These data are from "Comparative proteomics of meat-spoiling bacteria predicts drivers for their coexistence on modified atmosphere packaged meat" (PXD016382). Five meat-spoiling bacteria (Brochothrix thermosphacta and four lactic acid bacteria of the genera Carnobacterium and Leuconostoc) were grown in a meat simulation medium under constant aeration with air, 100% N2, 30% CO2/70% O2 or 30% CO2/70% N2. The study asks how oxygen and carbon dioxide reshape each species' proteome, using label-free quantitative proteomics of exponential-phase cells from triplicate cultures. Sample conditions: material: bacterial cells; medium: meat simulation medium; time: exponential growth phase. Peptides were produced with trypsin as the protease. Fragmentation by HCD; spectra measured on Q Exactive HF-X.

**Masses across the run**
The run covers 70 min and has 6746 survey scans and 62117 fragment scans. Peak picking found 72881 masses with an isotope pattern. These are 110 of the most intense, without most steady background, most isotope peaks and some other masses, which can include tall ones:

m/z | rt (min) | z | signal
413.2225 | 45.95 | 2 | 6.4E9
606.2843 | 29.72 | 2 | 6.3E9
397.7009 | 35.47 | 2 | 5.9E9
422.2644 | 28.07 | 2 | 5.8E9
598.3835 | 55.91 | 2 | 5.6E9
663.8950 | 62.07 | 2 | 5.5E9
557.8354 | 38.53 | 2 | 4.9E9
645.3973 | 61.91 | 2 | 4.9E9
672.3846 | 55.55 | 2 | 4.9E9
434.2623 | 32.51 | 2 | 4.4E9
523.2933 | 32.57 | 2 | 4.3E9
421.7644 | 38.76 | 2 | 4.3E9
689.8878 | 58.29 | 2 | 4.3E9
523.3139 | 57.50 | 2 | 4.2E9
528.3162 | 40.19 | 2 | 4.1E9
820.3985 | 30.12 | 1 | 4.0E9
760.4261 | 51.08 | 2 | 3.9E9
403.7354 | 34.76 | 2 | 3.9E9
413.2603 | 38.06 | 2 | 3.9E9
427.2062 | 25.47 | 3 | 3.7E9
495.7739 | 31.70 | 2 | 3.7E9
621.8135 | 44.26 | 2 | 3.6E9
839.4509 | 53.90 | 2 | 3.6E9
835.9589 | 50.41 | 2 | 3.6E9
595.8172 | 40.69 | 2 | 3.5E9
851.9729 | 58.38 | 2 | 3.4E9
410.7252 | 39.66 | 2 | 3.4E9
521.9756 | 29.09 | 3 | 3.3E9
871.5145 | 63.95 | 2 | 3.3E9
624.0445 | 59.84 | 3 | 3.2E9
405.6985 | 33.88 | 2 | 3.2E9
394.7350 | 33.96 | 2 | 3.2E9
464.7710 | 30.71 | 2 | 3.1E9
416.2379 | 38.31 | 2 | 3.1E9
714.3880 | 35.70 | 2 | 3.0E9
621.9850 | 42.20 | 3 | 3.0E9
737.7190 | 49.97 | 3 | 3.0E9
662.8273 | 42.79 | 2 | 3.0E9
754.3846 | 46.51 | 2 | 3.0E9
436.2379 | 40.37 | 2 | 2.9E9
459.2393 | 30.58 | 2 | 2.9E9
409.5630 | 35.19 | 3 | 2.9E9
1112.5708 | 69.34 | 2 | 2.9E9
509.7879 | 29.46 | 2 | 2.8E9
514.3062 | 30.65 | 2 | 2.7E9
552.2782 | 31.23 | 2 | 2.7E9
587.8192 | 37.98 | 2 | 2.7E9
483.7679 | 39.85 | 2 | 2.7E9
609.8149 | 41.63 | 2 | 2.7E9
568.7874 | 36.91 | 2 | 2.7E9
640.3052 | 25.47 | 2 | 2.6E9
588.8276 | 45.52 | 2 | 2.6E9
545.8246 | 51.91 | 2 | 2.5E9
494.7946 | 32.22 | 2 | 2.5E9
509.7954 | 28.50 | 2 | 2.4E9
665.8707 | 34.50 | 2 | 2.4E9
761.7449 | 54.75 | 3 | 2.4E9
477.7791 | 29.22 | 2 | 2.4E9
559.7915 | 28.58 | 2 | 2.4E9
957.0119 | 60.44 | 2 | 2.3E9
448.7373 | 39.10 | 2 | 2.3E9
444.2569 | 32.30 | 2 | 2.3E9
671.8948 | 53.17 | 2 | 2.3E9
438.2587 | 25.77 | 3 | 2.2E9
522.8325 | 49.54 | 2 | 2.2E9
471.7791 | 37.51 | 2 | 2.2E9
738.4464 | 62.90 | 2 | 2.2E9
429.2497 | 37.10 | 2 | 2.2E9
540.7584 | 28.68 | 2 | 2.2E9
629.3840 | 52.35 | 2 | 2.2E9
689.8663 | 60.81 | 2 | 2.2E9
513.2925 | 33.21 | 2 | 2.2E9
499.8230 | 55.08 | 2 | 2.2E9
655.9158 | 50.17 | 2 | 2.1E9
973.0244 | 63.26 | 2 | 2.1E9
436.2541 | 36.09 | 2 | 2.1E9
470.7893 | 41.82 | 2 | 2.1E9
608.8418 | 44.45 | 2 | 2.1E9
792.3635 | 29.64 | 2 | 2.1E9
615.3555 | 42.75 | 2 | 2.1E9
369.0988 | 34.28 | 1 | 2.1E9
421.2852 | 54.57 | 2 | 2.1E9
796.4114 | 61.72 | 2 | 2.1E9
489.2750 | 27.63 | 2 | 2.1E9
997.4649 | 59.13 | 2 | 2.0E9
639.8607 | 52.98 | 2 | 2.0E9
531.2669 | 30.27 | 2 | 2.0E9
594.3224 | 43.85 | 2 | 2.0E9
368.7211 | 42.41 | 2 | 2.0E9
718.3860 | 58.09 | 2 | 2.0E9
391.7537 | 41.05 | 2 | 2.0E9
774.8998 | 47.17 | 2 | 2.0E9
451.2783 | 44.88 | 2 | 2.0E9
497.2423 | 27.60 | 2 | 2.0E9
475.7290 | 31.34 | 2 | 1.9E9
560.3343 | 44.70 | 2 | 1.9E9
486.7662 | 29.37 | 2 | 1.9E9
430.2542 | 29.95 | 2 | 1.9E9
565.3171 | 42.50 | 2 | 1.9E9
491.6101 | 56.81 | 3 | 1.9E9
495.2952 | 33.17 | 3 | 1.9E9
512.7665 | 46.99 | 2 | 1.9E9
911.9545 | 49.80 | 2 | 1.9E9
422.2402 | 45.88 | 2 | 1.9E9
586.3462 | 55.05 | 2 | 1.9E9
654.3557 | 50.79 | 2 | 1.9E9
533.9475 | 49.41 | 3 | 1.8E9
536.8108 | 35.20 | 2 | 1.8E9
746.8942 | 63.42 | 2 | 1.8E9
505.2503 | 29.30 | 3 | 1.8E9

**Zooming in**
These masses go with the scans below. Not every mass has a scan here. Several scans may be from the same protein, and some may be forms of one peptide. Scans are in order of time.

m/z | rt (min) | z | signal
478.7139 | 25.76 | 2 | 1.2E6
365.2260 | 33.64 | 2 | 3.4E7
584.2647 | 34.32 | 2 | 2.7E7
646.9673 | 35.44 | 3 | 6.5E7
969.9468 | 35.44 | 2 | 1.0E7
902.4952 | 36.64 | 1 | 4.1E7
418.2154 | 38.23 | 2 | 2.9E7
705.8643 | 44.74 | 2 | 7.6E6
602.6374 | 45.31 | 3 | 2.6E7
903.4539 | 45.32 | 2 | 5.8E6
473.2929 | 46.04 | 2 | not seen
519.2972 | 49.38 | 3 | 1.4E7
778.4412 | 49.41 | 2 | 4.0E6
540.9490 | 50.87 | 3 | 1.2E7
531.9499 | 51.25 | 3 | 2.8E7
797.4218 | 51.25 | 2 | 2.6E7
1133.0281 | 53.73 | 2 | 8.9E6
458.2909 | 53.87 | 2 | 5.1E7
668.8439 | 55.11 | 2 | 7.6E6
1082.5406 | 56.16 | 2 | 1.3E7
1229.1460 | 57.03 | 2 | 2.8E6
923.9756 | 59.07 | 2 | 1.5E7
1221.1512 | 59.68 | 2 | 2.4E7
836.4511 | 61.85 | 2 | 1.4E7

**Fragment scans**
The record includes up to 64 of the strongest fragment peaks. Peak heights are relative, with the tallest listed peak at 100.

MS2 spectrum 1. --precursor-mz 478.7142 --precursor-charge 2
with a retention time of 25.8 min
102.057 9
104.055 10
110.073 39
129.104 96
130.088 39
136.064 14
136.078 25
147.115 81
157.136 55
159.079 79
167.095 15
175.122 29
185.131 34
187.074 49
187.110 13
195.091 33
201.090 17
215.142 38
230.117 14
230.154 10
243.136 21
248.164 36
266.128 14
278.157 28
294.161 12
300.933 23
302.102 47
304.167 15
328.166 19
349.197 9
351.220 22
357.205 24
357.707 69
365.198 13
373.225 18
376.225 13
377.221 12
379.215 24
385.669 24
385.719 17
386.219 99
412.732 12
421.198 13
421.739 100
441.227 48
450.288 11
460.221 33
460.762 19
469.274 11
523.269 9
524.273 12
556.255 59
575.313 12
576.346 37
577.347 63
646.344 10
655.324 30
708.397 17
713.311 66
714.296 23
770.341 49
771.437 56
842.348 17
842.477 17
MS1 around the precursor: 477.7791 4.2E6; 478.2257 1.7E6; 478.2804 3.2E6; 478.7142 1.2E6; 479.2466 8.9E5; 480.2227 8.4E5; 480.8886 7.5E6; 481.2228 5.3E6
Peak labels:
m/z 175.122: y1
m/z 304.167: y2
m/z 441.227: y3
m/z 556.255: y4
m/z 655.324: y5
m/z 328.166: y5^2
m/z 421.198: y7^2
m/z 187.074: b2
m/z 302.102: b3
m/z 159.079: a2
m/z 102.057: E immonium
m/z 110.073: H immonium
Likeliest peptide: DADVDHER, probability 99%
Source protein: LssY-like C-terminal domain-containing protein (CKN69_09985, A0A5F0MTJ7)

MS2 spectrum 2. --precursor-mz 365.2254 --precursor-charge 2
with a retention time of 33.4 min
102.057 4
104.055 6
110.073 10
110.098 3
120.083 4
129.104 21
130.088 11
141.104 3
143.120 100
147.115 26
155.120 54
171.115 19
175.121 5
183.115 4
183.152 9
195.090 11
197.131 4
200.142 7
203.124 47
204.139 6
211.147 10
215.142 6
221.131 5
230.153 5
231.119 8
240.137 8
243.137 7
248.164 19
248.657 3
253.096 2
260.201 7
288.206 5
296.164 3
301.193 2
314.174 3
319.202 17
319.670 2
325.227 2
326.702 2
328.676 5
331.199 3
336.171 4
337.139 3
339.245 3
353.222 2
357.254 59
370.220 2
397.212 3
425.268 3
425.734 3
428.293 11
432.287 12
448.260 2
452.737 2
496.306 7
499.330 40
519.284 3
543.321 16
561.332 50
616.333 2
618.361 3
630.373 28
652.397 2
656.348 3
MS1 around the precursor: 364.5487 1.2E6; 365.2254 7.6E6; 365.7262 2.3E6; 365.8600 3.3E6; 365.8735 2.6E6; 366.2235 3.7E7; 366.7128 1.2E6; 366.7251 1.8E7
Peak labels:
m/z 147.115: y1
m/z 260.201: y2
m/z 357.254: y3
m/z 428.293: y4
m/z 499.330: y5
m/z 630.373: y6
m/z 231.119: b2
m/z 129.104: y1-H2O
m/z 130.088: y1-NH3
m/z 339.245: y3-H2O
m/z 203.124: a2
m/z 240.137: internal AAP
m/z 353.222: internal AAPL
m/z 104.055: M immonium
Likeliest peptide: VMAAPLK, probability 99%
Source protein: tRNA (Adenosine(37)-N6)-threonylcarbamoyltransferase complex dimerization subunit type 1 TsaB (tsaB, A0A2R7ZWK3)

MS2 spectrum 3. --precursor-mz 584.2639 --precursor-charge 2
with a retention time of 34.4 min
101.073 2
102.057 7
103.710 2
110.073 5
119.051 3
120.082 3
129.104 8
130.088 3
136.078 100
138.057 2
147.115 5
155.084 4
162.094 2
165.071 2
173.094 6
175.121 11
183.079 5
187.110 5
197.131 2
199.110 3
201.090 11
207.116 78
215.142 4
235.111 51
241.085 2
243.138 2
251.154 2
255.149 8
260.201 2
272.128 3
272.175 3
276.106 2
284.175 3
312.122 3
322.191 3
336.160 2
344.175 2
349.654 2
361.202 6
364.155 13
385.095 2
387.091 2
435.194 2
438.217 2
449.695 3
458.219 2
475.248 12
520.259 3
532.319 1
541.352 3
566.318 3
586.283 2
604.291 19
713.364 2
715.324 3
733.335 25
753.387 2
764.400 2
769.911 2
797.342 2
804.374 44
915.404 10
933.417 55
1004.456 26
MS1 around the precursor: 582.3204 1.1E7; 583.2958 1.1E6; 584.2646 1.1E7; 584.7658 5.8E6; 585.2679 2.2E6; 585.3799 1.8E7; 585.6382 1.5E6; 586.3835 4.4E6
Peak labels:
m/z 175.121: y1
m/z 361.202: y2
m/z 475.248: y3
m/z 604.291: y4
m/z 733.335: y5
m/z 804.374: y6
m/z 933.417: y7
m/z 1004.456: y8
m/z 235.111: b2
m/z 364.155: b3
m/z 435.194: b4
m/z 344.175: y2-NH3
m/z 458.219: y3-NH3
m/z 586.283: y4-H2O
m/z 715.324: y5-H2O
m/z 915.404: y7-H2O
m/z 207.116: a2
m/z 336.160: a3
m/z 173.094: internal AE-CO
m/z 183.079: internal AE-H2O
m/z 201.090: internal AE
m/z 272.128: internal AEA
m/z 102.057: E immonium
m/z 136.078: Y immonium
Likeliest peptide: YAEAEENWR, probability 99%
Source protein: tRNA (Adenosine(37)-N6)-threonylcarbamoyltransferase complex dimerization subunit type 1 TsaB (tsaB, A0A2R7ZWK3)

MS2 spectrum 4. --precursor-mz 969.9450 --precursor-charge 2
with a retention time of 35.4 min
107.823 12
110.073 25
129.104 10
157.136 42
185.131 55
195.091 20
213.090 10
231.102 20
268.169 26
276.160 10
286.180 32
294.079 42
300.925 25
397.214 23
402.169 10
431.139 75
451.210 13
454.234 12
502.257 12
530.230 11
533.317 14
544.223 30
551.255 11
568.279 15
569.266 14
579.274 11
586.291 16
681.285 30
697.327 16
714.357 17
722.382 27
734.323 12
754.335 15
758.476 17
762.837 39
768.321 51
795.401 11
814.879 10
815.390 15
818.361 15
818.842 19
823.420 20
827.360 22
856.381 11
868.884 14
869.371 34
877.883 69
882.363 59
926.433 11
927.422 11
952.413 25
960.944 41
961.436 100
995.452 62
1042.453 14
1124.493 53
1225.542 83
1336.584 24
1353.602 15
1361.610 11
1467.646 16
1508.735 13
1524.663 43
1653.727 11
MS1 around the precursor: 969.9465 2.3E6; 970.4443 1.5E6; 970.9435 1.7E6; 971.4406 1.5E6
Peak labels:
m/z 294.079: y2
m/z 431.139: y3
m/z 544.223: y4
m/z 681.285: y5
m/z 768.321: y6
m/z 882.363: y7
m/z 995.452: y8
m/z 1124.493: y9
m/z 1225.542: y10
m/z 1353.602: y11
m/z 1467.646: y12
m/z 734.323: y12^2
m/z 1524.663: y13
m/z 762.837: y13^2
m/z 1653.727: y14
m/z 827.360: y14^2
m/z 877.883: y15^2
m/z 185.131: b2
m/z 286.180: b3
m/z 586.291: b6
m/z 714.357: b7
m/z 1336.584: y11-NH3
m/z 818.361: y14-H2O^2
m/z 818.842: y14-NH3^2
m/z 868.884: y15-H2O^2
m/z 869.371: y15-NH3^2
m/z 268.169: b3-H2O
m/z 397.214: b4-H2O
m/z 454.234: b5-H2O
m/z 568.279: b6-H2O
m/z 569.266: b6-NH3
m/z 697.327: b7-NH3
m/z 926.433: b9-H2O
m/z 927.422: b9-NH3
m/z 157.136: a2
m/z 960.944: precursor-H2O^2
m/z 961.436: precursor-NH3^2
m/z 213.090: internal TE-H2O
m/z 231.102: internal TE
m/z 402.169: internal TEGN
m/z 110.073: H immonium
Likeliest peptide: ALTEGNQTELNSHLHC[Carbamidomethyl]D, probability 99%
Source protein: SUF system NifU family Fe-S cluster assembly protein (MX635_10150, A0A2R8A2B4)

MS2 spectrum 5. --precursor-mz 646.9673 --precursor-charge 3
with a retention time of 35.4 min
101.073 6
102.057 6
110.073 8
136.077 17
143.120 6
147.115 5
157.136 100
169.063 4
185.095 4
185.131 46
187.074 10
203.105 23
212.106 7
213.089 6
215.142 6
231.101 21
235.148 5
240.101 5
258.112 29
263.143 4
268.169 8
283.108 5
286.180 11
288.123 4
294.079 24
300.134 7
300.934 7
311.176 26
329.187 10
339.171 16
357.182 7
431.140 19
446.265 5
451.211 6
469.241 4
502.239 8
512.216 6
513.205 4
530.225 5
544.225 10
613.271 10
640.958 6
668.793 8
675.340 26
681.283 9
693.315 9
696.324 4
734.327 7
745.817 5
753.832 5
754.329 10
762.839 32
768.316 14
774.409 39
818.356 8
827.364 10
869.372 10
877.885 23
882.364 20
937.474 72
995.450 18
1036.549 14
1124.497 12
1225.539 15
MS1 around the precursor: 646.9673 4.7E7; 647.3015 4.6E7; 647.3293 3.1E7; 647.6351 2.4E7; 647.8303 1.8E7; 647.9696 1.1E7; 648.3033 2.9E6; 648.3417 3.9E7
The same neutral mass as scan 4, at another charge and at about the same time. Shared peaks include scan 4's y7, y8, y9, y10, y12^2, y13^2, y14^2 and y15^2.
Peak labels:
m/z 294.079: y2
m/z 431.140: y3
m/z 544.225: y4
m/z 681.283: y5
m/z 768.316: y6
m/z 882.364: y7
m/z 995.450: y8
m/z 1124.497: y9
m/z 1225.539: y10
m/z 613.271: y10^2
m/z 734.327: y12^2
m/z 762.839: y13^2
m/z 827.364: y14^2
m/z 877.885: y15^2
m/z 185.131: b2
m/z 286.180: b3
m/z 668.793: y11-NH3^2
m/z 753.832: y13-H2O^2
m/z 754.329: y13-NH3^2
m/z 818.356: y14-H2O^2
m/z 869.372: y15-NH3^2
m/z 268.169: b3-H2O
m/z 157.136: a2
m/z 640.958: precursor-H2O^3
m/z 203.105: internal TE-CO
m/z 213.089: internal TE-H2O
m/z 215.142: internal LT
m/z 231.101: internal TE
m/z 288.123: internal TEG
m/z 300.134: internal GNQ
m/z 101.073: Q immonium
m/z 102.057: E immonium
m/z 110.073: H immonium
Likeliest peptide: ALTEGNQTELNSHLHC[Carbamidomethyl]D, probability 99%
Source protein: SUF system NifU family Fe-S cluster assembly protein (MX635_10150, A0A2R8A2B4)
Looks chimeric with: EGAVYVNDEAVK (2+), giving y1 147.115, b2 187.074, b3 258.112, b4 357.182, y4 446.265, y6 675.340, y7 774.409, y8 937.474, y9 1036.549

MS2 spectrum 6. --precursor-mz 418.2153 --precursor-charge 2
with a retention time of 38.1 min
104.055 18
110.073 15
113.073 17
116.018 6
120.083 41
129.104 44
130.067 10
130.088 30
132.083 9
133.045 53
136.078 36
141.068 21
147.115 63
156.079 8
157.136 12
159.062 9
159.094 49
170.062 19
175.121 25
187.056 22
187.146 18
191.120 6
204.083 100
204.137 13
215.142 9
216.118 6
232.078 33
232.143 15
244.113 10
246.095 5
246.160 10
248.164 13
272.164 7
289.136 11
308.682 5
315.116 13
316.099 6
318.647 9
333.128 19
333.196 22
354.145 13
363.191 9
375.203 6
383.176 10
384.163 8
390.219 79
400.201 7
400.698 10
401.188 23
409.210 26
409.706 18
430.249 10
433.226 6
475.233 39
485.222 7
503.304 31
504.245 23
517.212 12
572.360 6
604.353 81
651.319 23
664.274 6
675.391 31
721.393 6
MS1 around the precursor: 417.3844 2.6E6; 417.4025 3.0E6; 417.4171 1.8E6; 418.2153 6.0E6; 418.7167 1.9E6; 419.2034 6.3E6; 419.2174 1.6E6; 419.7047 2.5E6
Peak labels:
m/z 147.115: y1
m/z 333.196: y2
m/z 390.219: y3
m/z 503.304: y4
m/z 604.353: y5
m/z 675.391: y6
m/z 232.078: b2
m/z 333.128: b3
m/z 129.104: y1-H2O
m/z 130.088: y1-NH3
m/z 315.116: b3-H2O
m/z 485.222: b5-H2O
m/z 133.045: a1
m/z 204.083: a2
m/z 409.210: precursor-H2O^2
m/z 409.706: precursor-NH3^2
m/z 187.146: internal TL-CO
m/z 215.142: internal TL
m/z 216.118: internal GW-CO
m/z 244.113: internal GW
m/z 272.164: internal TLG
m/z 159.094: W immonium
Likeliest peptide: C[Carbamidomethyl]ATLGWK, probability 99%
Source protein: SUF system NifU family Fe-S cluster assembly protein (MX635_10150, A0A2R8A2B4)

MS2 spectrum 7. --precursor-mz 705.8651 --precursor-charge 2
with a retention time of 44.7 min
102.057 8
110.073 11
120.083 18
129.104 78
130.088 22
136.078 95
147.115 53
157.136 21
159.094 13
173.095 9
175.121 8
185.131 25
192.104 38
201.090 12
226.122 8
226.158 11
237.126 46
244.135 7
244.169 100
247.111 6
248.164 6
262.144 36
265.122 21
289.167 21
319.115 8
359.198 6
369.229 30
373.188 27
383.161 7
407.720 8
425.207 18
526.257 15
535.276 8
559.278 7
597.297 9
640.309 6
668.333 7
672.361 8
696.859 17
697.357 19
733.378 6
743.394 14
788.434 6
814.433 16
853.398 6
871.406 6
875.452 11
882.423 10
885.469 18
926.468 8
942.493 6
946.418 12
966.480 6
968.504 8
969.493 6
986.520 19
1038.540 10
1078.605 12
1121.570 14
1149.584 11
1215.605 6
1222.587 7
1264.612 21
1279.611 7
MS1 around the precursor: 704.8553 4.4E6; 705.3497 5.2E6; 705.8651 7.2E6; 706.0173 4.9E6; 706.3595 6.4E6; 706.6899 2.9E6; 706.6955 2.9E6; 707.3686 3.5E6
Peak labels:
m/z 147.115: y1
m/z 262.144: y2
m/z 425.207: y3
m/z 526.257: y4
m/z 597.297: y5
m/z 668.333: y6
m/z 1038.540: y9
m/z 373.188: b3
m/z 672.361: b5
m/z 743.394: b6
m/z 814.433: b7
m/z 407.720: b7^2
m/z 885.469: b8
m/z 986.520: b9
m/z 1149.584: b10
m/z 1264.612: b11
m/z 129.104: y1-H2O
m/z 130.088: y1-NH3
m/z 244.135: y2-H2O
m/z 968.504: b9-H2O
m/z 969.493: b9-NH3
m/z 696.859: precursor-H2O^2
m/z 697.357: precursor-NH3^2
m/z 136.078: Y immonium
m/z 159.094: W immonium
Likeliest peptide: RTDWLAAATYDK, probability 99%
Source protein: LssY-like C-terminal domain-containing protein (CKN69_09985, A0A5F0MTJ7)

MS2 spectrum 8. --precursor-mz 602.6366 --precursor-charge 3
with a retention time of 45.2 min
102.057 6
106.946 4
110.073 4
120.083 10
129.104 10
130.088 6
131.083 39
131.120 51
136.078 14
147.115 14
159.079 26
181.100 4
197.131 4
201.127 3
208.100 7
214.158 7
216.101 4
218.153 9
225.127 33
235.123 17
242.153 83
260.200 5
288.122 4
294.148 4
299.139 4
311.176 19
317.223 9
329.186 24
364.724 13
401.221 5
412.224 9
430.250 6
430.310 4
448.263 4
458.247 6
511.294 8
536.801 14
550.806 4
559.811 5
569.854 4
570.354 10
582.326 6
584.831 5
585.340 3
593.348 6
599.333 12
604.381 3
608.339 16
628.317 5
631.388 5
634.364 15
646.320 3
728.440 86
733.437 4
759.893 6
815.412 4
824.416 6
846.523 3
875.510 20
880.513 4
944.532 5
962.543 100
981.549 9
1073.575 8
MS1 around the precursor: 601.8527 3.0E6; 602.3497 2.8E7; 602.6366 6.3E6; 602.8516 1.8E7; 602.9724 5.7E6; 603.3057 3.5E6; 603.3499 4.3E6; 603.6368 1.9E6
Peak labels:
m/z 147.115: y1
m/z 260.200: y2
m/z 634.364: y5
m/z 733.437: y6
m/z 880.513: y7
m/z 981.549: y8
m/z 559.811: y9^2
m/z 608.339: y10^2
m/z 759.893: y13^2
m/z 824.416: y14^2
m/z 159.079: b2
m/z 288.122: b3
m/z 129.104: y1-H2O
m/z 130.088: y1-NH3
m/z 550.806: y9-H2O^2
m/z 599.333: y10-H2O^2
m/z 815.412: y14-H2O^2
m/z 131.083: a2
m/z 311.176: internal VPN
m/z 458.247: internal FVPN
m/z 102.057: E immonium
m/z 110.073: H immonium
m/z 120.083: F immonium
m/z 136.078: Y immonium
Likeliest peptide: SAETSDPHTFVPNYLK, probability 99%
Source protein: tRNA (Adenosine(37)-N6)-threonylcarbamoyltransferase complex dimerization subunit type 1 TsaB (tsaB, A0A2R7ZWK3)
Looks chimeric with: LQSFPSNIVAK (2+), giving y2 218.153, b2 242.153, y3 317.223, b3 329.186, y4 430.310, y6 631.388, y7 728.440, y8 875.510, y9 962.543

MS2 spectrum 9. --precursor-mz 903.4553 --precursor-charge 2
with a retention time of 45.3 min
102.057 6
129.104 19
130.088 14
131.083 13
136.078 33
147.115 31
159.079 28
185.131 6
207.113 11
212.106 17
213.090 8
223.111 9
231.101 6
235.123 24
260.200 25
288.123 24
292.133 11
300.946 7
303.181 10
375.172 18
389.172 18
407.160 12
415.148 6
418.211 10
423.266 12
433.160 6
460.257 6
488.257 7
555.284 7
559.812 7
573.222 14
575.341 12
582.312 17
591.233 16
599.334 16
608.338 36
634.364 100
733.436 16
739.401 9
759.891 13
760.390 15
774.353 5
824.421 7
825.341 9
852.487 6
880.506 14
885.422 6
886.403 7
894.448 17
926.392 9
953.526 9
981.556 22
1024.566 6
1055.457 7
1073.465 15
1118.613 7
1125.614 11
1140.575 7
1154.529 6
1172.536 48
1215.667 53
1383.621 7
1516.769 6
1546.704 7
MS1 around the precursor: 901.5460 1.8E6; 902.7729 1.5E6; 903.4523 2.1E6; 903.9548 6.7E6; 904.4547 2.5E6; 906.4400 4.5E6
The same neutral mass as scan 8, at another charge and at about the same time. The peaks in common include that scan's y5, y6, y7, y8, y9^2, y10^2, y13^2 and y14^2.
Peak labels:
m/z 147.115: y1
m/z 260.200: y2
m/z 423.266: y3
m/z 634.364: y5
m/z 733.436: y6
m/z 880.506: y7
m/z 981.556: y8
m/z 1118.613: y9
m/z 559.812: y9^2
m/z 1215.667: y10
m/z 608.338: y10^2
m/z 759.891: y13^2
m/z 824.421: y14^2
m/z 159.079: b2
m/z 288.123: b3
m/z 389.172: b4
m/z 591.233: b6
m/z 825.341: b8
m/z 926.392: b9
m/z 1073.465: b10
m/z 1172.536: b11
m/z 1546.704: b14
m/z 129.104: y1-H2O
m/z 130.088: y1-NH3
m/z 599.334: y10-H2O^2
m/z 573.222: b6-H2O
m/z 1055.457: b10-H2O
m/z 1154.529: b11-H2O
m/z 131.083: a2
m/z 894.448: precursor-H2O^2
m/z 212.106: internal PN
m/z 213.090: internal DP
m/z 231.101: internal ET
m/z 235.123: internal PH
m/z 375.172: internal PNY
m/z 433.160: internal ETSD
m/z 488.257: internal PNYL
m/z 582.312: internal PHTFV
m/z 102.057: E immonium
m/z 136.078: Y immonium
m/z 760.390: y13^2 iso1
Likeliest peptide: SAETSDPHTFVPNYLK, probability 99%
Source protein: tRNA (Adenosine(37)-N6)-threonylcarbamoyltransferase complex dimerization subunit type 1 TsaB (tsaB, A0A2R7ZWK3)

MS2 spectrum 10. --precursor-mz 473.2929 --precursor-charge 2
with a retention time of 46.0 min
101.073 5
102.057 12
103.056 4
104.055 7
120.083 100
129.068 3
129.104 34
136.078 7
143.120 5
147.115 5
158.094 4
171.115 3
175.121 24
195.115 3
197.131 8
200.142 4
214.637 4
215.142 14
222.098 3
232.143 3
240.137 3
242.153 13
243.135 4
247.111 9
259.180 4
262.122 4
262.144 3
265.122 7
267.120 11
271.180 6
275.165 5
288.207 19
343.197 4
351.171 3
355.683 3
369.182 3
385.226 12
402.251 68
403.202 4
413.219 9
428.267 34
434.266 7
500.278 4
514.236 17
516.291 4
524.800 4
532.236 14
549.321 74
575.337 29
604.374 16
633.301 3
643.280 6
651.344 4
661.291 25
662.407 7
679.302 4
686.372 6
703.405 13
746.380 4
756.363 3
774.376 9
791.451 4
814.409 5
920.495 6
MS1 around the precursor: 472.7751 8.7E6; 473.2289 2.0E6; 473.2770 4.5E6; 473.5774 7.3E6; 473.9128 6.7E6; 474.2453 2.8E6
Peak labels:
m/z 147.115: y1
m/z 434.266: y4
m/z 604.374: y6
m/z 243.135: b2
m/z 686.372: b7
m/z 129.104: y1-H2O
m/z 102.057: a1
m/z 215.142: a2
Likeliest peptide: ELVGISSLK, probability 90%
Source protein: tRNA (Adenosine(37)-N6)-threonylcarbamoyltransferase complex dimerization subunit type 1 TsaB (tsaB, A0A2R7ZWK3)

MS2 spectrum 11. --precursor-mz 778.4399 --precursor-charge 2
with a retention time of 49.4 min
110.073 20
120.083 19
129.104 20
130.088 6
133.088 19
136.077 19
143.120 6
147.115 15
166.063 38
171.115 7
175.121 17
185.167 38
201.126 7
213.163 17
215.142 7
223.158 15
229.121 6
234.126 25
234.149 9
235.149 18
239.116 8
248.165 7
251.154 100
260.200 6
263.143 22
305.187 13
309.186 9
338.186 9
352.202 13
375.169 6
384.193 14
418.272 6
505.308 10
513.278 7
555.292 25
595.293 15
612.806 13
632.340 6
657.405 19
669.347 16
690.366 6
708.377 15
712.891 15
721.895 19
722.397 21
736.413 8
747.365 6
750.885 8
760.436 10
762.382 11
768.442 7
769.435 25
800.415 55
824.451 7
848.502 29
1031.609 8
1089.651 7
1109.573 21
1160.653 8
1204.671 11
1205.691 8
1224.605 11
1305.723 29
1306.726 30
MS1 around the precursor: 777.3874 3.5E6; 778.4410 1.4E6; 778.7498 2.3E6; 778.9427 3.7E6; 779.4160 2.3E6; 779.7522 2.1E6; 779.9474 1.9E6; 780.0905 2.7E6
Peak labels:
m/z 147.115: y1
m/z 234.149: y2
m/z 305.187: y3
m/z 505.308: y5
m/z 848.502: y8
m/z 1089.651: y11
m/z 1204.671: y12
m/z 1305.723: y13
m/z 721.895: y14^2
m/z 251.154: b2
m/z 352.202: b3
m/z 595.293: b6
m/z 708.377: b7
m/z 129.104: y1-H2O
m/z 130.088: y1-NH3
m/z 712.891: y14-H2O^2
m/z 690.366: b7-H2O
m/z 223.158: a2
m/z 769.435: precursor-H2O^2
m/z 110.073: H immonium
m/z 120.083: F immonium
m/z 722.397: y14^2 iso1
m/z 1306.726: y13 iso1
Likeliest peptide: IHTDGALPFVTVASK, probability 99%
Source protein: LssY-like C-terminal domain-containing protein (CKN69_09985, A0A5F0MTJ7)

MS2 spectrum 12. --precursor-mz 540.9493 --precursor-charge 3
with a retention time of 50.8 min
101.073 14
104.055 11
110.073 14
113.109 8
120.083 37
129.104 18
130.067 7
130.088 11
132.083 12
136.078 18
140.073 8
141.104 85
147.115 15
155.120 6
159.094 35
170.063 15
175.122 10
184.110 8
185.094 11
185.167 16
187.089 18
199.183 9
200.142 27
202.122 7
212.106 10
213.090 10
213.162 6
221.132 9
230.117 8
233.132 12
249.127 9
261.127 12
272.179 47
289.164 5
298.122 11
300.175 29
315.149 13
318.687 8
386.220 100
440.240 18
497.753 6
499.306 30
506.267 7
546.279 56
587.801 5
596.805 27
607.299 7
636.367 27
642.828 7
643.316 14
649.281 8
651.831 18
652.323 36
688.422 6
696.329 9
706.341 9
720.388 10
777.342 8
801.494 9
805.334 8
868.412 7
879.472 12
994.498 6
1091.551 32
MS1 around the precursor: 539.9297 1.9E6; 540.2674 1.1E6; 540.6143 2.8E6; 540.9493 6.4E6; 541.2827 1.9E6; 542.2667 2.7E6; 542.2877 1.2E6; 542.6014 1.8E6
Peak labels:
m/z 175.122: y1
m/z 289.164: y3
m/z 386.220: y4
m/z 499.306: y5
m/z 636.367: y6
m/z 318.687: y6^2
m/z 879.472: y8
m/z 440.240: y8^2
m/z 994.498: y9
m/z 497.753: y9^2
m/z 1091.551: y10
m/z 546.279: y10^2
m/z 596.805: y11^2
m/z 300.175: b2
m/z 587.801: y11-H2O^2
m/z 651.831: y12-H2O^2
m/z 652.323: y12-NH3^2
m/z 272.179: a2
m/z 185.094: internal PD-CO
m/z 202.122: internal QT-CO
m/z 212.106: internal PGG
m/z 213.090: internal PD
m/z 230.117: internal QT
m/z 315.149: internal WQ
m/z 706.341: internal PDGWHL
m/z 101.073: Q immonium
m/z 110.073: H immonium
m/z 159.094: W immonium
Likeliest peptide: IWQTPDGWHLPGGR picked at isotope +1, probability 98%
Source protein: LssY-like C-terminal domain-containing protein (CKN69_09985, A0A5F0MTJ7)

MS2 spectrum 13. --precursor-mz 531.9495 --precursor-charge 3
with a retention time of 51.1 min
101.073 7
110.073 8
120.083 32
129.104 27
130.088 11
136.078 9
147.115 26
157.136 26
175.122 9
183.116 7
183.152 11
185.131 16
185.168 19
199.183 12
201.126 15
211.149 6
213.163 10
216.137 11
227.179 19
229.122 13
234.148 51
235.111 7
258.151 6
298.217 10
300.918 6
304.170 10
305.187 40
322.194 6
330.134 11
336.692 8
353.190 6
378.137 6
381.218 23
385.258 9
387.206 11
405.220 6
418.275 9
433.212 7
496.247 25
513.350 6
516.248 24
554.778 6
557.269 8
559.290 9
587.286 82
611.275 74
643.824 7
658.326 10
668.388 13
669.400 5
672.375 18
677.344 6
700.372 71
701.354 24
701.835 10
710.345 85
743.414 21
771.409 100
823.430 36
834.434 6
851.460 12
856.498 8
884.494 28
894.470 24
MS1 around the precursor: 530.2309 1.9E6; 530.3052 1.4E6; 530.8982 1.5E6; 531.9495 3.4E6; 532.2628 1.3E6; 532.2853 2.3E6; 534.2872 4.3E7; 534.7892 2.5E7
Peak labels:
m/z 147.115: y1
m/z 234.148: y2
m/z 381.218: y3
m/z 496.247: y4
m/z 611.275: y5
m/z 710.345: y6
m/z 823.430: y7
m/z 894.470: y8
m/z 387.206: b3
m/z 516.248: b4
m/z 587.286: b5
m/z 700.372: b6
m/z 771.409: b7
m/z 884.494: b8
m/z 129.104: y1-H2O
m/z 130.088: y1-NH3
m/z 216.137: y2-H2O
m/z 559.290: a5
m/z 672.375: a6
m/z 743.414: a7
m/z 856.498: a8
m/z 157.136: internal AL-CO
m/z 185.131: internal AL
m/z 185.168: internal LV-CO
m/z 213.163: internal LV
m/z 235.111: internal FS
m/z 298.217: internal LAL
m/z 330.134: internal EEA
m/z 378.137: internal DDF
m/z 120.083: F immonium
Likeliest peptide: TREEALALVDDFSK, probability 99%
Source protein: SUF system NifU family Fe-S cluster assembly protein (MX635_10150, A0A2R8A2B4)

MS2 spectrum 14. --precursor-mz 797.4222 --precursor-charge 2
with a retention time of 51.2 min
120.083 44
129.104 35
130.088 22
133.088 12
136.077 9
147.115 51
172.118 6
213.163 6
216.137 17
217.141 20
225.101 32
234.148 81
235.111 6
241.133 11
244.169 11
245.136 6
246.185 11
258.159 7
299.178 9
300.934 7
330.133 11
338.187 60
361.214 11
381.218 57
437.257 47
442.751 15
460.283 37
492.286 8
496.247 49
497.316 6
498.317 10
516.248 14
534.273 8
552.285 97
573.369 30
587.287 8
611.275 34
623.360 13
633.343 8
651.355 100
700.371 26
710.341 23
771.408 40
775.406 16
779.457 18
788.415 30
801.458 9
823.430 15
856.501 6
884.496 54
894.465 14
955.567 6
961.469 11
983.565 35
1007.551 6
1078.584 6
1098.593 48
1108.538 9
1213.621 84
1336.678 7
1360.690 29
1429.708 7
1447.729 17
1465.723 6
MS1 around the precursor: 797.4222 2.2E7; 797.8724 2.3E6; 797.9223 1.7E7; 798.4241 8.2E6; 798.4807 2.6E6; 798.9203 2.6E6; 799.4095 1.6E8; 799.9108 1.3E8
The same neutral mass as scan 13, in a different charge state and at about the same time. Recurring here: that scan's y1, y2, y3, y4, y5, y6, y7 and y8.
Peak labels:
m/z 147.115: y1
m/z 234.148: y2
m/z 381.218: y3
m/z 496.247: y4
m/z 611.275: y5
m/z 710.341: y6
m/z 823.430: y7
m/z 894.465: y8
m/z 1007.551: y9
m/z 1078.584: y10
m/z 1336.678: y12
m/z 258.159: b2
m/z 516.248: b4
m/z 587.287: b5
m/z 700.371: b6
m/z 771.408: b7
m/z 884.496: b8
m/z 442.751: b8^2
m/z 983.565: b9
m/z 492.286: b9^2
m/z 1098.593: b10
m/z 1213.621: b11
m/z 1360.690: b12
m/z 1447.729: b13
m/z 129.104: y1-H2O
m/z 130.088: y1-NH3
m/z 216.137: y2-H2O
m/z 241.133: b2-NH3
m/z 1429.708: b13-H2O
m/z 856.501: a8
m/z 955.567: a9
m/z 788.415: precursor-H2O^2
m/z 213.163: internal LV
m/z 235.111: internal FS
m/z 330.133: internal EEA
m/z 120.083: F immonium
Likeliest peptide: TREEALALVDDFSK, probability 99%
Source protein: SUF system NifU family Fe-S cluster assembly protein (MX635_10150, A0A2R8A2B4)

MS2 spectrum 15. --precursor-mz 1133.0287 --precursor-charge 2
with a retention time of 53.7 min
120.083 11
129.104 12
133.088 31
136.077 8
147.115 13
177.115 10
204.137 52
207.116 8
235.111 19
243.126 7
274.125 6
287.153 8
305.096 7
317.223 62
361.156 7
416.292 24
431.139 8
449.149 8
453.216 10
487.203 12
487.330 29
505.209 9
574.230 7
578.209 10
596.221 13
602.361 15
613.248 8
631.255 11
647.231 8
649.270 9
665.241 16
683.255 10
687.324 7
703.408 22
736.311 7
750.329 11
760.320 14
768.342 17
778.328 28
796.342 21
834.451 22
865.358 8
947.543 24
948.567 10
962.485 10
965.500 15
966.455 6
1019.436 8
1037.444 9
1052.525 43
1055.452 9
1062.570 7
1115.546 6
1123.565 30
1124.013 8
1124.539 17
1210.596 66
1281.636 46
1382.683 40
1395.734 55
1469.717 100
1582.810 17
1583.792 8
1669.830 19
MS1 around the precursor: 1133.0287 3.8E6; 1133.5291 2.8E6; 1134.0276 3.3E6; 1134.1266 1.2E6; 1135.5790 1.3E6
Peak labels:
m/z 147.115: y1
m/z 204.137: y2
m/z 317.223: y3
m/z 416.292: y4
m/z 487.330: y5
m/z 602.361: y6
m/z 703.408: y7
m/z 834.451: y8
m/z 965.500: y9
m/z 1052.525: y10
m/z 1123.565: y11
m/z 1210.596: y12
m/z 1281.636: y13
m/z 1382.683: y14
m/z 1469.717: y15
m/z 1582.810: y16
m/z 1669.830: y17
m/z 235.111: b2
m/z 596.221: b6
m/z 683.255: b7
m/z 796.342: b8
m/z 1055.452: b11
m/z 129.104: y1-H2O
m/z 274.125: b3-H2O
m/z 361.156: b4-H2O
m/z 578.209: b6-H2O
m/z 665.241: b7-H2O
m/z 778.328: b8-H2O
m/z 865.358: b9-H2O
m/z 1037.444: b11-H2O
m/z 207.116: a2
m/z 768.342: a8
m/z 1124.013: precursor-H2O^2
m/z 305.096: internal SGC[Carbamidomethyl]
m/z 120.083: F immonium
Likeliest peptide: FSGSGC[Carbamidomethyl]SISTASASMMTDAVIGK, probability 99%
Source protein: SUF system NifU family Fe-S cluster assembly protein (MX635_10150, A0A2R8A2B4)

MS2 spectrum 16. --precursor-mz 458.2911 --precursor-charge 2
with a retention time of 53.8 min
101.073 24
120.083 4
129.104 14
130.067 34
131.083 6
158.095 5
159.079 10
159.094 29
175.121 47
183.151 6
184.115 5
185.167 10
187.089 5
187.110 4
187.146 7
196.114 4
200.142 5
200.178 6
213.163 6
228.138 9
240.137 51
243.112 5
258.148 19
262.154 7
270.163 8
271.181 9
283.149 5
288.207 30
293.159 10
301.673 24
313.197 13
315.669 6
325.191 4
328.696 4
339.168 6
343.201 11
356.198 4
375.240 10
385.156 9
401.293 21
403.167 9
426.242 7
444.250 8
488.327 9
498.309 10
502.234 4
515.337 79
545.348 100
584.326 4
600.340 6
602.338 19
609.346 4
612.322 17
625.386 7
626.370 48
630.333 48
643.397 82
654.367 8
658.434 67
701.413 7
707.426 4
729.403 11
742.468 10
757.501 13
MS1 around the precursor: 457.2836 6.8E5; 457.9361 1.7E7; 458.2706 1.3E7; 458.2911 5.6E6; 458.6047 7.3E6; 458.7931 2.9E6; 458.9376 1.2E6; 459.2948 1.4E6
Peak labels:
m/z 175.121: y1
m/z 262.154: y2
m/z 375.240: y3
m/z 488.327: y4
m/z 545.348: y5
m/z 658.434: y6
m/z 757.501: y7
m/z 159.079: b2
m/z 258.148: b3
m/z 158.095: y1-NH3
m/z 240.137: b3-H2O
m/z 131.083: a2
Likeliest peptide: ASVLGLLSR, probability 99%
Source protein: tRNA (Adenosine(37)-N6)-threonylcarbamoyltransferase complex dimerization subunit type 1 TsaB (tsaB, A0A2R7ZWK3)
Looks chimeric with: KVDTWVQNLLR (3+), giving y2 288.207, b3 343.201, y3 401.293, b4 444.250, y4 515.337, b5 630.333, y5 643.397, b6 729.403, y6 742.468

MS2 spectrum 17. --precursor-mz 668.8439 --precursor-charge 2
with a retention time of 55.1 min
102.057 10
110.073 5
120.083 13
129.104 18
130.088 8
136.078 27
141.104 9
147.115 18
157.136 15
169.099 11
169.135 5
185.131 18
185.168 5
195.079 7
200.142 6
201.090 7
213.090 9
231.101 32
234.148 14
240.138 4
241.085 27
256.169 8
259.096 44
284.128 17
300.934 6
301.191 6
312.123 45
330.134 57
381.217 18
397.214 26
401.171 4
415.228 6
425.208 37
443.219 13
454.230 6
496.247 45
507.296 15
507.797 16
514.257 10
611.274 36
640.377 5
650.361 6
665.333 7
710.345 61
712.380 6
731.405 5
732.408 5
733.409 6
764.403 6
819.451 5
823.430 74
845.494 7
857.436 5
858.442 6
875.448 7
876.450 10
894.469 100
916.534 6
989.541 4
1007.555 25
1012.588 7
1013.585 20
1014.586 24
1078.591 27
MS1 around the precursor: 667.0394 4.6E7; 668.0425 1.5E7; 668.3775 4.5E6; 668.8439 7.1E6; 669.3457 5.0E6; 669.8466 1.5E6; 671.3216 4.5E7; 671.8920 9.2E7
Against scan 13, the neutral mass is about 257.15 Da lighter. Shared peaks include that scan's y1, y2, y3, y4, y5, y6, y7 and y8. Shifted by that mass: that scan's b4 to 259.096 (b2 here), b5 to 330.134 (b3 here), b6 to 443.219 (b4 here), b7 to 514.257 (b5 here).
Peak labels:
m/z 147.115: y1
m/z 234.148: y2
m/z 381.217: y3
m/z 496.247: y4
m/z 611.274: y5
m/z 710.345: y6
m/z 823.430: y7
m/z 894.469: y8
m/z 1007.555: y9
m/z 1078.591: y10
m/z 259.096: b2
m/z 330.134: b3
m/z 443.219: b4
m/z 514.257: b5
m/z 129.104: y1-H2O
m/z 130.088: y1-NH3
m/z 876.450: y8-H2O
m/z 989.541: y9-H2O
m/z 241.085: b2-H2O
m/z 312.123: b3-H2O
m/z 425.208: b4-H2O
m/z 102.057: a1
m/z 231.101: a2
m/z 157.136: internal AL-CO
m/z 185.131: internal AL
m/z 201.090: internal EA
m/z 256.169: internal ALA
m/z 120.083: F immonium
Likeliest peptide: EEALALVDDFSK, probability 99%
Source protein: SUF system NifU family Fe-S cluster assembly protein (MX635_10150, A0A2R8A2B4)

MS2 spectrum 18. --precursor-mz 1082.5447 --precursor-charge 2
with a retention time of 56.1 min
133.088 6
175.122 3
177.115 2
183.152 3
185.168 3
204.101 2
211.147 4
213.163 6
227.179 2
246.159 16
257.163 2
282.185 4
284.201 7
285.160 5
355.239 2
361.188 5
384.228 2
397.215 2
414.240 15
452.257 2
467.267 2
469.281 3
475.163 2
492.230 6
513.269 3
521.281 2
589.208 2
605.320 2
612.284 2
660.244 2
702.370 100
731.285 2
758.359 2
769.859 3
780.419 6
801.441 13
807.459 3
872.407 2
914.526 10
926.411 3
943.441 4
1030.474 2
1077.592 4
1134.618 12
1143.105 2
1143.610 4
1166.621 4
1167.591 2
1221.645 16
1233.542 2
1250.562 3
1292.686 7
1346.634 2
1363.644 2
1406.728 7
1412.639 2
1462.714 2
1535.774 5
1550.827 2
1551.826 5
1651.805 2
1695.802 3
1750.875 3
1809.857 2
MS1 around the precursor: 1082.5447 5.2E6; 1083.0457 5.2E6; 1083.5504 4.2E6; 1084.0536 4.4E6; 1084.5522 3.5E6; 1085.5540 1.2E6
Peak labels:
m/z 175.122: y1
m/z 246.159: y2
m/z 361.188: y3
m/z 492.230: y4
m/z 605.320: y5
m/z 702.370: y6
m/z 801.441: y7
m/z 914.526: y8
m/z 1077.592: y9
m/z 1134.618: y10
m/z 1221.645: y11
m/z 1292.686: y12
m/z 1406.728: y13
m/z 1535.774: y14
m/z 1695.802: y15
m/z 1809.857: y16
m/z 213.163: b2
m/z 284.201: b3
m/z 355.239: b4
m/z 469.281: b5
m/z 758.359: b7
m/z 872.407: b8
m/z 943.441: b9
m/z 1030.474: b10
m/z 1250.562: b12
m/z 1363.644: b13
m/z 1462.714: b14
m/z 452.257: b5-NH3
m/z 612.284: b6-NH3
m/z 926.411: b9-NH3
m/z 1233.542: b12-NH3
m/z 1346.634: b13-NH3
m/z 185.168: a2
m/z 183.152: internal PI-CO
m/z 211.147: internal PI
m/z 475.163: internal ANC[Carbamidomethyl]E
Likeliest peptide: VLAANC[Carbamidomethyl]ENASGYLVPIMDAR, probability 99%
Source protein: tRNA (Adenosine(37)-N6)-threonylcarbamoyltransferase complex dimerization subunit type 1 TsaB (tsaB, A0A2R7ZWK3)

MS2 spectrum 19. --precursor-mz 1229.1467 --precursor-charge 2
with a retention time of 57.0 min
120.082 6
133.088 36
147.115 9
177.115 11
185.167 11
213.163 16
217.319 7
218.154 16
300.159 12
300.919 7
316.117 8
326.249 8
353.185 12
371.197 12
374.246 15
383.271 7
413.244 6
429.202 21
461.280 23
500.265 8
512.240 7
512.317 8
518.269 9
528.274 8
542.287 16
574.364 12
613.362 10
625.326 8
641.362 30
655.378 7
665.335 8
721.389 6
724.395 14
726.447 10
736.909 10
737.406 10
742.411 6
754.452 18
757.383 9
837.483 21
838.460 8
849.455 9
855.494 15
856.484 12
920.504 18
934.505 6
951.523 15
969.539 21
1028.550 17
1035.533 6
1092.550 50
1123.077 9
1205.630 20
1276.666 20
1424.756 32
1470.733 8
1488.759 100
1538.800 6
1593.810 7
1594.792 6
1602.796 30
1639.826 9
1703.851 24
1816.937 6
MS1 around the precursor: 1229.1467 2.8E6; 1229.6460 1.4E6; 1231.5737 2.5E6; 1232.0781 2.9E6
Peak labels:
m/z 147.115: y1
m/z 218.154: y2
m/z 374.246: y4
m/z 461.280: y5
m/z 574.364: y6
m/z 849.455: y8
m/z 920.504: y9
m/z 1035.533: y10
m/z 1092.550: y11
m/z 1205.630: y12
m/z 1276.666: y13
m/z 1488.759: y15
m/z 1602.796: y16
m/z 1703.851: y17
m/z 1816.937: y18
m/z 1123.077: y22^2
m/z 213.163: b2
m/z 326.249: b3
m/z 383.271: b4
m/z 512.317: b5
m/z 641.362: b6
m/z 754.452: b7
m/z 855.494: b8
m/z 969.539: b9
m/z 1028.550: y11-CH4SO
m/z 1424.756: y15-CH4SO
m/z 1470.733: y15-H2O
m/z 1538.800: y16-CH4SO
m/z 837.483: b8-H2O
m/z 951.523: b9-H2O
m/z 185.167: a2
m/z 613.362: a6
m/z 726.447: a7
m/z 300.159: internal LGE
m/z 316.117: internal GEE
m/z 429.202: internal LGEE
Likeliest peptide: LVLGEELTNPDALGDAQM[Oxidation]LSGVAK, probability 99%
Source protein: SUF system NifU family Fe-S cluster assembly protein (MX635_10150, A0A2R8A2B4)

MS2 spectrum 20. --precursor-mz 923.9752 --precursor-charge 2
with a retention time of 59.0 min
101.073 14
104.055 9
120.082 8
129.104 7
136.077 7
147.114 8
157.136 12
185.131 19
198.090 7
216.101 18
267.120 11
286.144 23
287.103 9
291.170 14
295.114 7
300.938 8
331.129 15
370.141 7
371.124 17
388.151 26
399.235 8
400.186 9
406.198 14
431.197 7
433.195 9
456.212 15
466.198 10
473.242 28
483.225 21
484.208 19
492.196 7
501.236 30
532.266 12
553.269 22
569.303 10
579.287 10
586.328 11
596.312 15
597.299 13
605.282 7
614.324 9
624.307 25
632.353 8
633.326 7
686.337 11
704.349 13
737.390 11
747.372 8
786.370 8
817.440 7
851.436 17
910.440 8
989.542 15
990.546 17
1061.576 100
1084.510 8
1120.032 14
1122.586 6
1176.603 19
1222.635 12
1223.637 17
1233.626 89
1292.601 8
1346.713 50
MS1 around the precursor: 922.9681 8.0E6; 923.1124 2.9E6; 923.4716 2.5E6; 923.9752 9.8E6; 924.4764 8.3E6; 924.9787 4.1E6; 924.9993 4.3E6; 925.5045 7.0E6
Peak labels:
m/z 147.114: y1
m/z 291.170: y3
m/z 406.198: y4
m/z 553.269: y5
m/z 624.307: y6
m/z 737.390: y7
m/z 851.436: y8
m/z 1061.576: y10
m/z 1176.603: y11
m/z 1233.626: y12
m/z 1346.713: y13
m/z 216.101: b2
m/z 331.129: b3
m/z 388.151: b4
m/z 501.236: b5
m/z 614.324: b6
m/z 786.370: b8
m/z 1223.637: b12
m/z 129.104: y1-H2O
m/z 198.090: b2-H2O
m/z 370.141: b4-H2O
m/z 371.124: b4-NH3
m/z 483.225: b5-H2O
m/z 484.208: b5-NH3
m/z 596.312: b6-H2O
m/z 597.299: b6-NH3
m/z 473.242: a5
m/z 586.328: a6
m/z 157.136: internal LA-CO
m/z 185.131: internal LA
m/z 286.144: internal DGL
m/z 287.103: internal NDG
m/z 400.186: internal NDGL
m/z 120.082: F immonium
Likeliest peptide: TNDGLLGDPINLAFDGSK, probability 99%
Source protein: LssY-like C-terminal domain-containing protein (CKN69_09985, A0A5F0MTJ7)

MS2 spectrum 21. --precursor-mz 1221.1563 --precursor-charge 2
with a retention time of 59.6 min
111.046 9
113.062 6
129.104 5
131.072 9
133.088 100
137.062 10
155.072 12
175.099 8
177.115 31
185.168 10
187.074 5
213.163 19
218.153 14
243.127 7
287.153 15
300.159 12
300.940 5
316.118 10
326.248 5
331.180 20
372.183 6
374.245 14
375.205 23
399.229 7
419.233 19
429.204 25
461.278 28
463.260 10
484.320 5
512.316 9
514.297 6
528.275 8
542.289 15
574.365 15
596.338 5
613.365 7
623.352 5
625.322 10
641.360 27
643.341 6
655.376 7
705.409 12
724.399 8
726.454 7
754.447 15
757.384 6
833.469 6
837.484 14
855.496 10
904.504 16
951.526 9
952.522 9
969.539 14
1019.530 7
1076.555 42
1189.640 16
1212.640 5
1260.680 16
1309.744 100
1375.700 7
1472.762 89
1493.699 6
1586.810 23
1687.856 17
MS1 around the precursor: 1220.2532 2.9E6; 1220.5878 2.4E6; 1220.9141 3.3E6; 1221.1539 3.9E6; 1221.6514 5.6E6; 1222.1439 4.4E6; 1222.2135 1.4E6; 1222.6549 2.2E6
Against scan 19, this peptide measures about 15.98 Da lighter. Shared peaks include scan 19's b6, b7, b8, b9, y2, y4, y5 and y6. Moved by the same mass: scan 19's y8 to 833.469, y9 to 904.504, y10 to 1019.530, y11 to 1076.555, y12 to 1189.640.
Peak labels:
m/z 218.153: y2
m/z 374.245: y4
m/z 461.278: y5
m/z 574.365: y6
m/z 705.409: y7
m/z 833.469: y8
m/z 904.504: y9
m/z 1019.530: y10
m/z 1076.555: y11
m/z 1189.640: y12
m/z 1260.680: y13
m/z 1375.700: y14
m/z 1472.762: y15
m/z 1586.810: y16
m/z 1687.856: y17
m/z 213.163: b2
m/z 326.248: b3
m/z 512.316: b5
m/z 641.360: b6
m/z 754.447: b7
m/z 855.496: b8
m/z 969.539: b9
m/z 129.104: y1-H2O
m/z 623.352: b6-H2O
m/z 837.484: b8-H2O
m/z 951.526: b9-H2O
m/z 185.168: a2
m/z 484.320: a5
m/z 613.365: a6
m/z 726.454: a7
m/z 1212.640: precursor-NH3^2
m/z 187.074: internal GE
m/z 300.159: internal LGE
m/z 316.118: internal GEE
m/z 372.183: internal EEL
m/z 399.229: internal VLGE
m/z 429.204: internal LGEE
m/z 952.522: b9-H2O iso1
Likeliest peptide: LVLGEELTNPDALGDAQMLSGVAK, probability 99%
Source protein: SUF system NifU family Fe-S cluster assembly protein (MX635_10150, A0A2R8A2B4)

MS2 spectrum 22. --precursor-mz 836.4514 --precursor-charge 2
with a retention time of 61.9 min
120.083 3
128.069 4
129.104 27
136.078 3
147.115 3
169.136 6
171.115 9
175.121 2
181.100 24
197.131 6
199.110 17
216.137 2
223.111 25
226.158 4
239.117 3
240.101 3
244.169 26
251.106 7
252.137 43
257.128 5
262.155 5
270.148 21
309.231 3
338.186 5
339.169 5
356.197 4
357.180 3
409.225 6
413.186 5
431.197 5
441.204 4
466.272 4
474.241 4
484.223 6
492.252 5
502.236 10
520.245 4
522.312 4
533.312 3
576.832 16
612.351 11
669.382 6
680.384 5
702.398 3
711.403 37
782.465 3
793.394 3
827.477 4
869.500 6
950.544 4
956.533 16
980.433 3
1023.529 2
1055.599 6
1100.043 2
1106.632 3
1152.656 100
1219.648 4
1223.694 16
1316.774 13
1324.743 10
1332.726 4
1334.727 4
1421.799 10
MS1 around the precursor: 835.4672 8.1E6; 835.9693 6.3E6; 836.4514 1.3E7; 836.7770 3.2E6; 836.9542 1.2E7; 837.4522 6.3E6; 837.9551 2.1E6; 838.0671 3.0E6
Peak labels:
m/z 175.121: y1
m/z 262.155: y2
m/z 409.225: y3
m/z 522.312: y4
m/z 669.382: y5
m/z 782.465: y6
m/z 869.500: y7
m/z 956.533: y8
m/z 1055.599: y9
m/z 1152.656: y10
m/z 576.832: y10^2
m/z 1223.694: y11
m/z 612.351: y11^2
m/z 1324.743: y12
m/z 1421.799: y13
m/z 711.403: y13^2
m/z 251.106: b2
m/z 520.245: b5
m/z 702.398: y13-H2O^2
m/z 431.197: b4-H2O
m/z 502.236: b5-H2O
m/z 223.111: a2
m/z 492.252: a5
m/z 169.136: internal PV-CO
m/z 171.115: internal PT-CO
m/z 181.100: internal PT-H2O
m/z 197.131: internal PV
m/z 199.110: internal PT
m/z 252.137: internal PTA-H2O
m/z 270.148: internal PTA
m/z 466.272: internal PTAPV
m/z 120.083: F immonium
m/z 136.078: Y immonium
Likeliest peptide: SYPTAPVSSLFLFSR, probability 99%
Source protein: LssY-like C-terminal domain-containing protein (CKN69_09985, A0A5F0MTJ7)

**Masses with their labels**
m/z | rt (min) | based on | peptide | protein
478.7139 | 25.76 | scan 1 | DADVDHER | LssY-like C-terminal domain-containing protein (A0A5F0MTJ7)
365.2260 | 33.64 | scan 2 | VMAAPLK | tsaB
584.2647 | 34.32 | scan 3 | YAEAEENWR | tsaB
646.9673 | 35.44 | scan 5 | ALTEGNQTELNSHLHC[Carbamidomethyl]D | SUF system NifU family Fe-S cluster assembly protein (A0A2R8A2B4)
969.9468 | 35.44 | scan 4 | ALTEGNQTELNSHLHC[Carbamidomethyl]D | SUF system NifU family Fe-S cluster assembly protein (A0A2R8A2B4)
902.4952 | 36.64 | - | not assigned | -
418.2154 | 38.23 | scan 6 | C[Carbamidomethyl]ATLGWK | SUF system NifU family Fe-S cluster assembly protein (A0A2R8A2B4)
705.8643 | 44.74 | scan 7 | RTDWLAAATYDK | LssY-like C-terminal domain-containing protein (A0A5F0MTJ7)
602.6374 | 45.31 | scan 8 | SAETSDPHTFVPNYLK | tsaB
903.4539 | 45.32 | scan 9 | SAETSDPHTFVPNYLK | tsaB
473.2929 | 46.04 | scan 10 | ELVGISSLK | tsaB
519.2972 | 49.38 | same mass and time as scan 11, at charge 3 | IHTDGALPFVTVASK | LssY-like C-terminal domain-containing protein (A0A5F0MTJ7)
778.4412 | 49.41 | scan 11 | IHTDGALPFVTVASK | LssY-like C-terminal domain-containing protein (A0A5F0MTJ7)
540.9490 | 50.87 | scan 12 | IWQTPDGWHLPGGR picked at isotope +1 | LssY-like C-terminal domain-containing protein (A0A5F0MTJ7)
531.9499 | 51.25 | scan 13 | TREEALALVDDFSK | SUF system NifU family Fe-S cluster assembly protein (A0A2R8A2B4)
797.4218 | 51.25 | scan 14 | TREEALALVDDFSK | SUF system NifU family Fe-S cluster assembly protein (A0A2R8A2B4)
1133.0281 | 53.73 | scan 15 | FSGSGC[Carbamidomethyl]SISTASASMMTDAVIGK | SUF system NifU family Fe-S cluster assembly protein (A0A2R8A2B4)
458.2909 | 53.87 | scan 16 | ASVLGLLSR | tsaB
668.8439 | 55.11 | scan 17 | EEALALVDDFSK | SUF system NifU family Fe-S cluster assembly protein (A0A2R8A2B4)
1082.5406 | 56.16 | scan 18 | VLAANC[Carbamidomethyl]ENASGYLVPIMDAR | tsaB
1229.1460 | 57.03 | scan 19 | LVLGEELTNPDALGDAQM[Oxidation]LSGVAK | SUF system NifU family Fe-S cluster assembly protein (A0A2R8A2B4)
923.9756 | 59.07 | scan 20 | TNDGLLGDPINLAFDGSK | LssY-like C-terminal domain-containing protein (A0A5F0MTJ7)
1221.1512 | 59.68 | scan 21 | LVLGEELTNPDALGDAQMLSGVAK | SUF system NifU family Fe-S cluster assembly protein (A0A2R8A2B4)
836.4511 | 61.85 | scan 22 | SYPTAPVSSLFLFSR | LssY-like C-terminal domain-containing protein (A0A5F0MTJ7)

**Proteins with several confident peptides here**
- Scans 1, 7, 11, 12, 20 and 22: 6 peptides of LssY-like C-terminal domain-containing protein (CKN69_09985, A0A5F0MTJ7). These scans cover residues 62-79, 114-128, 150-175, 191-198 and 234-248 of its 255 residues.
- Scans 2, 3, 8, 9, 10, 16 and 18: 6 peptides of tRNA (Adenosine(37)-N6)-threonylcarbamoyltransferase complex dimerization subunit type 1 TsaB (tsaB, A0A2R7ZWK3). These scans cover residues 89-117, 180-186 and 192-225 of its 240 residues.
- Scans 4, 5, 6, 13, 14, 15, 17, 19 and 21: 6 peptides of SUF system NifU family Fe-S cluster assembly protein (MX635_10150, A0A2R8A2B4). These scans cover residues 61-121, 128-134 and 139-155 of its 155 residues.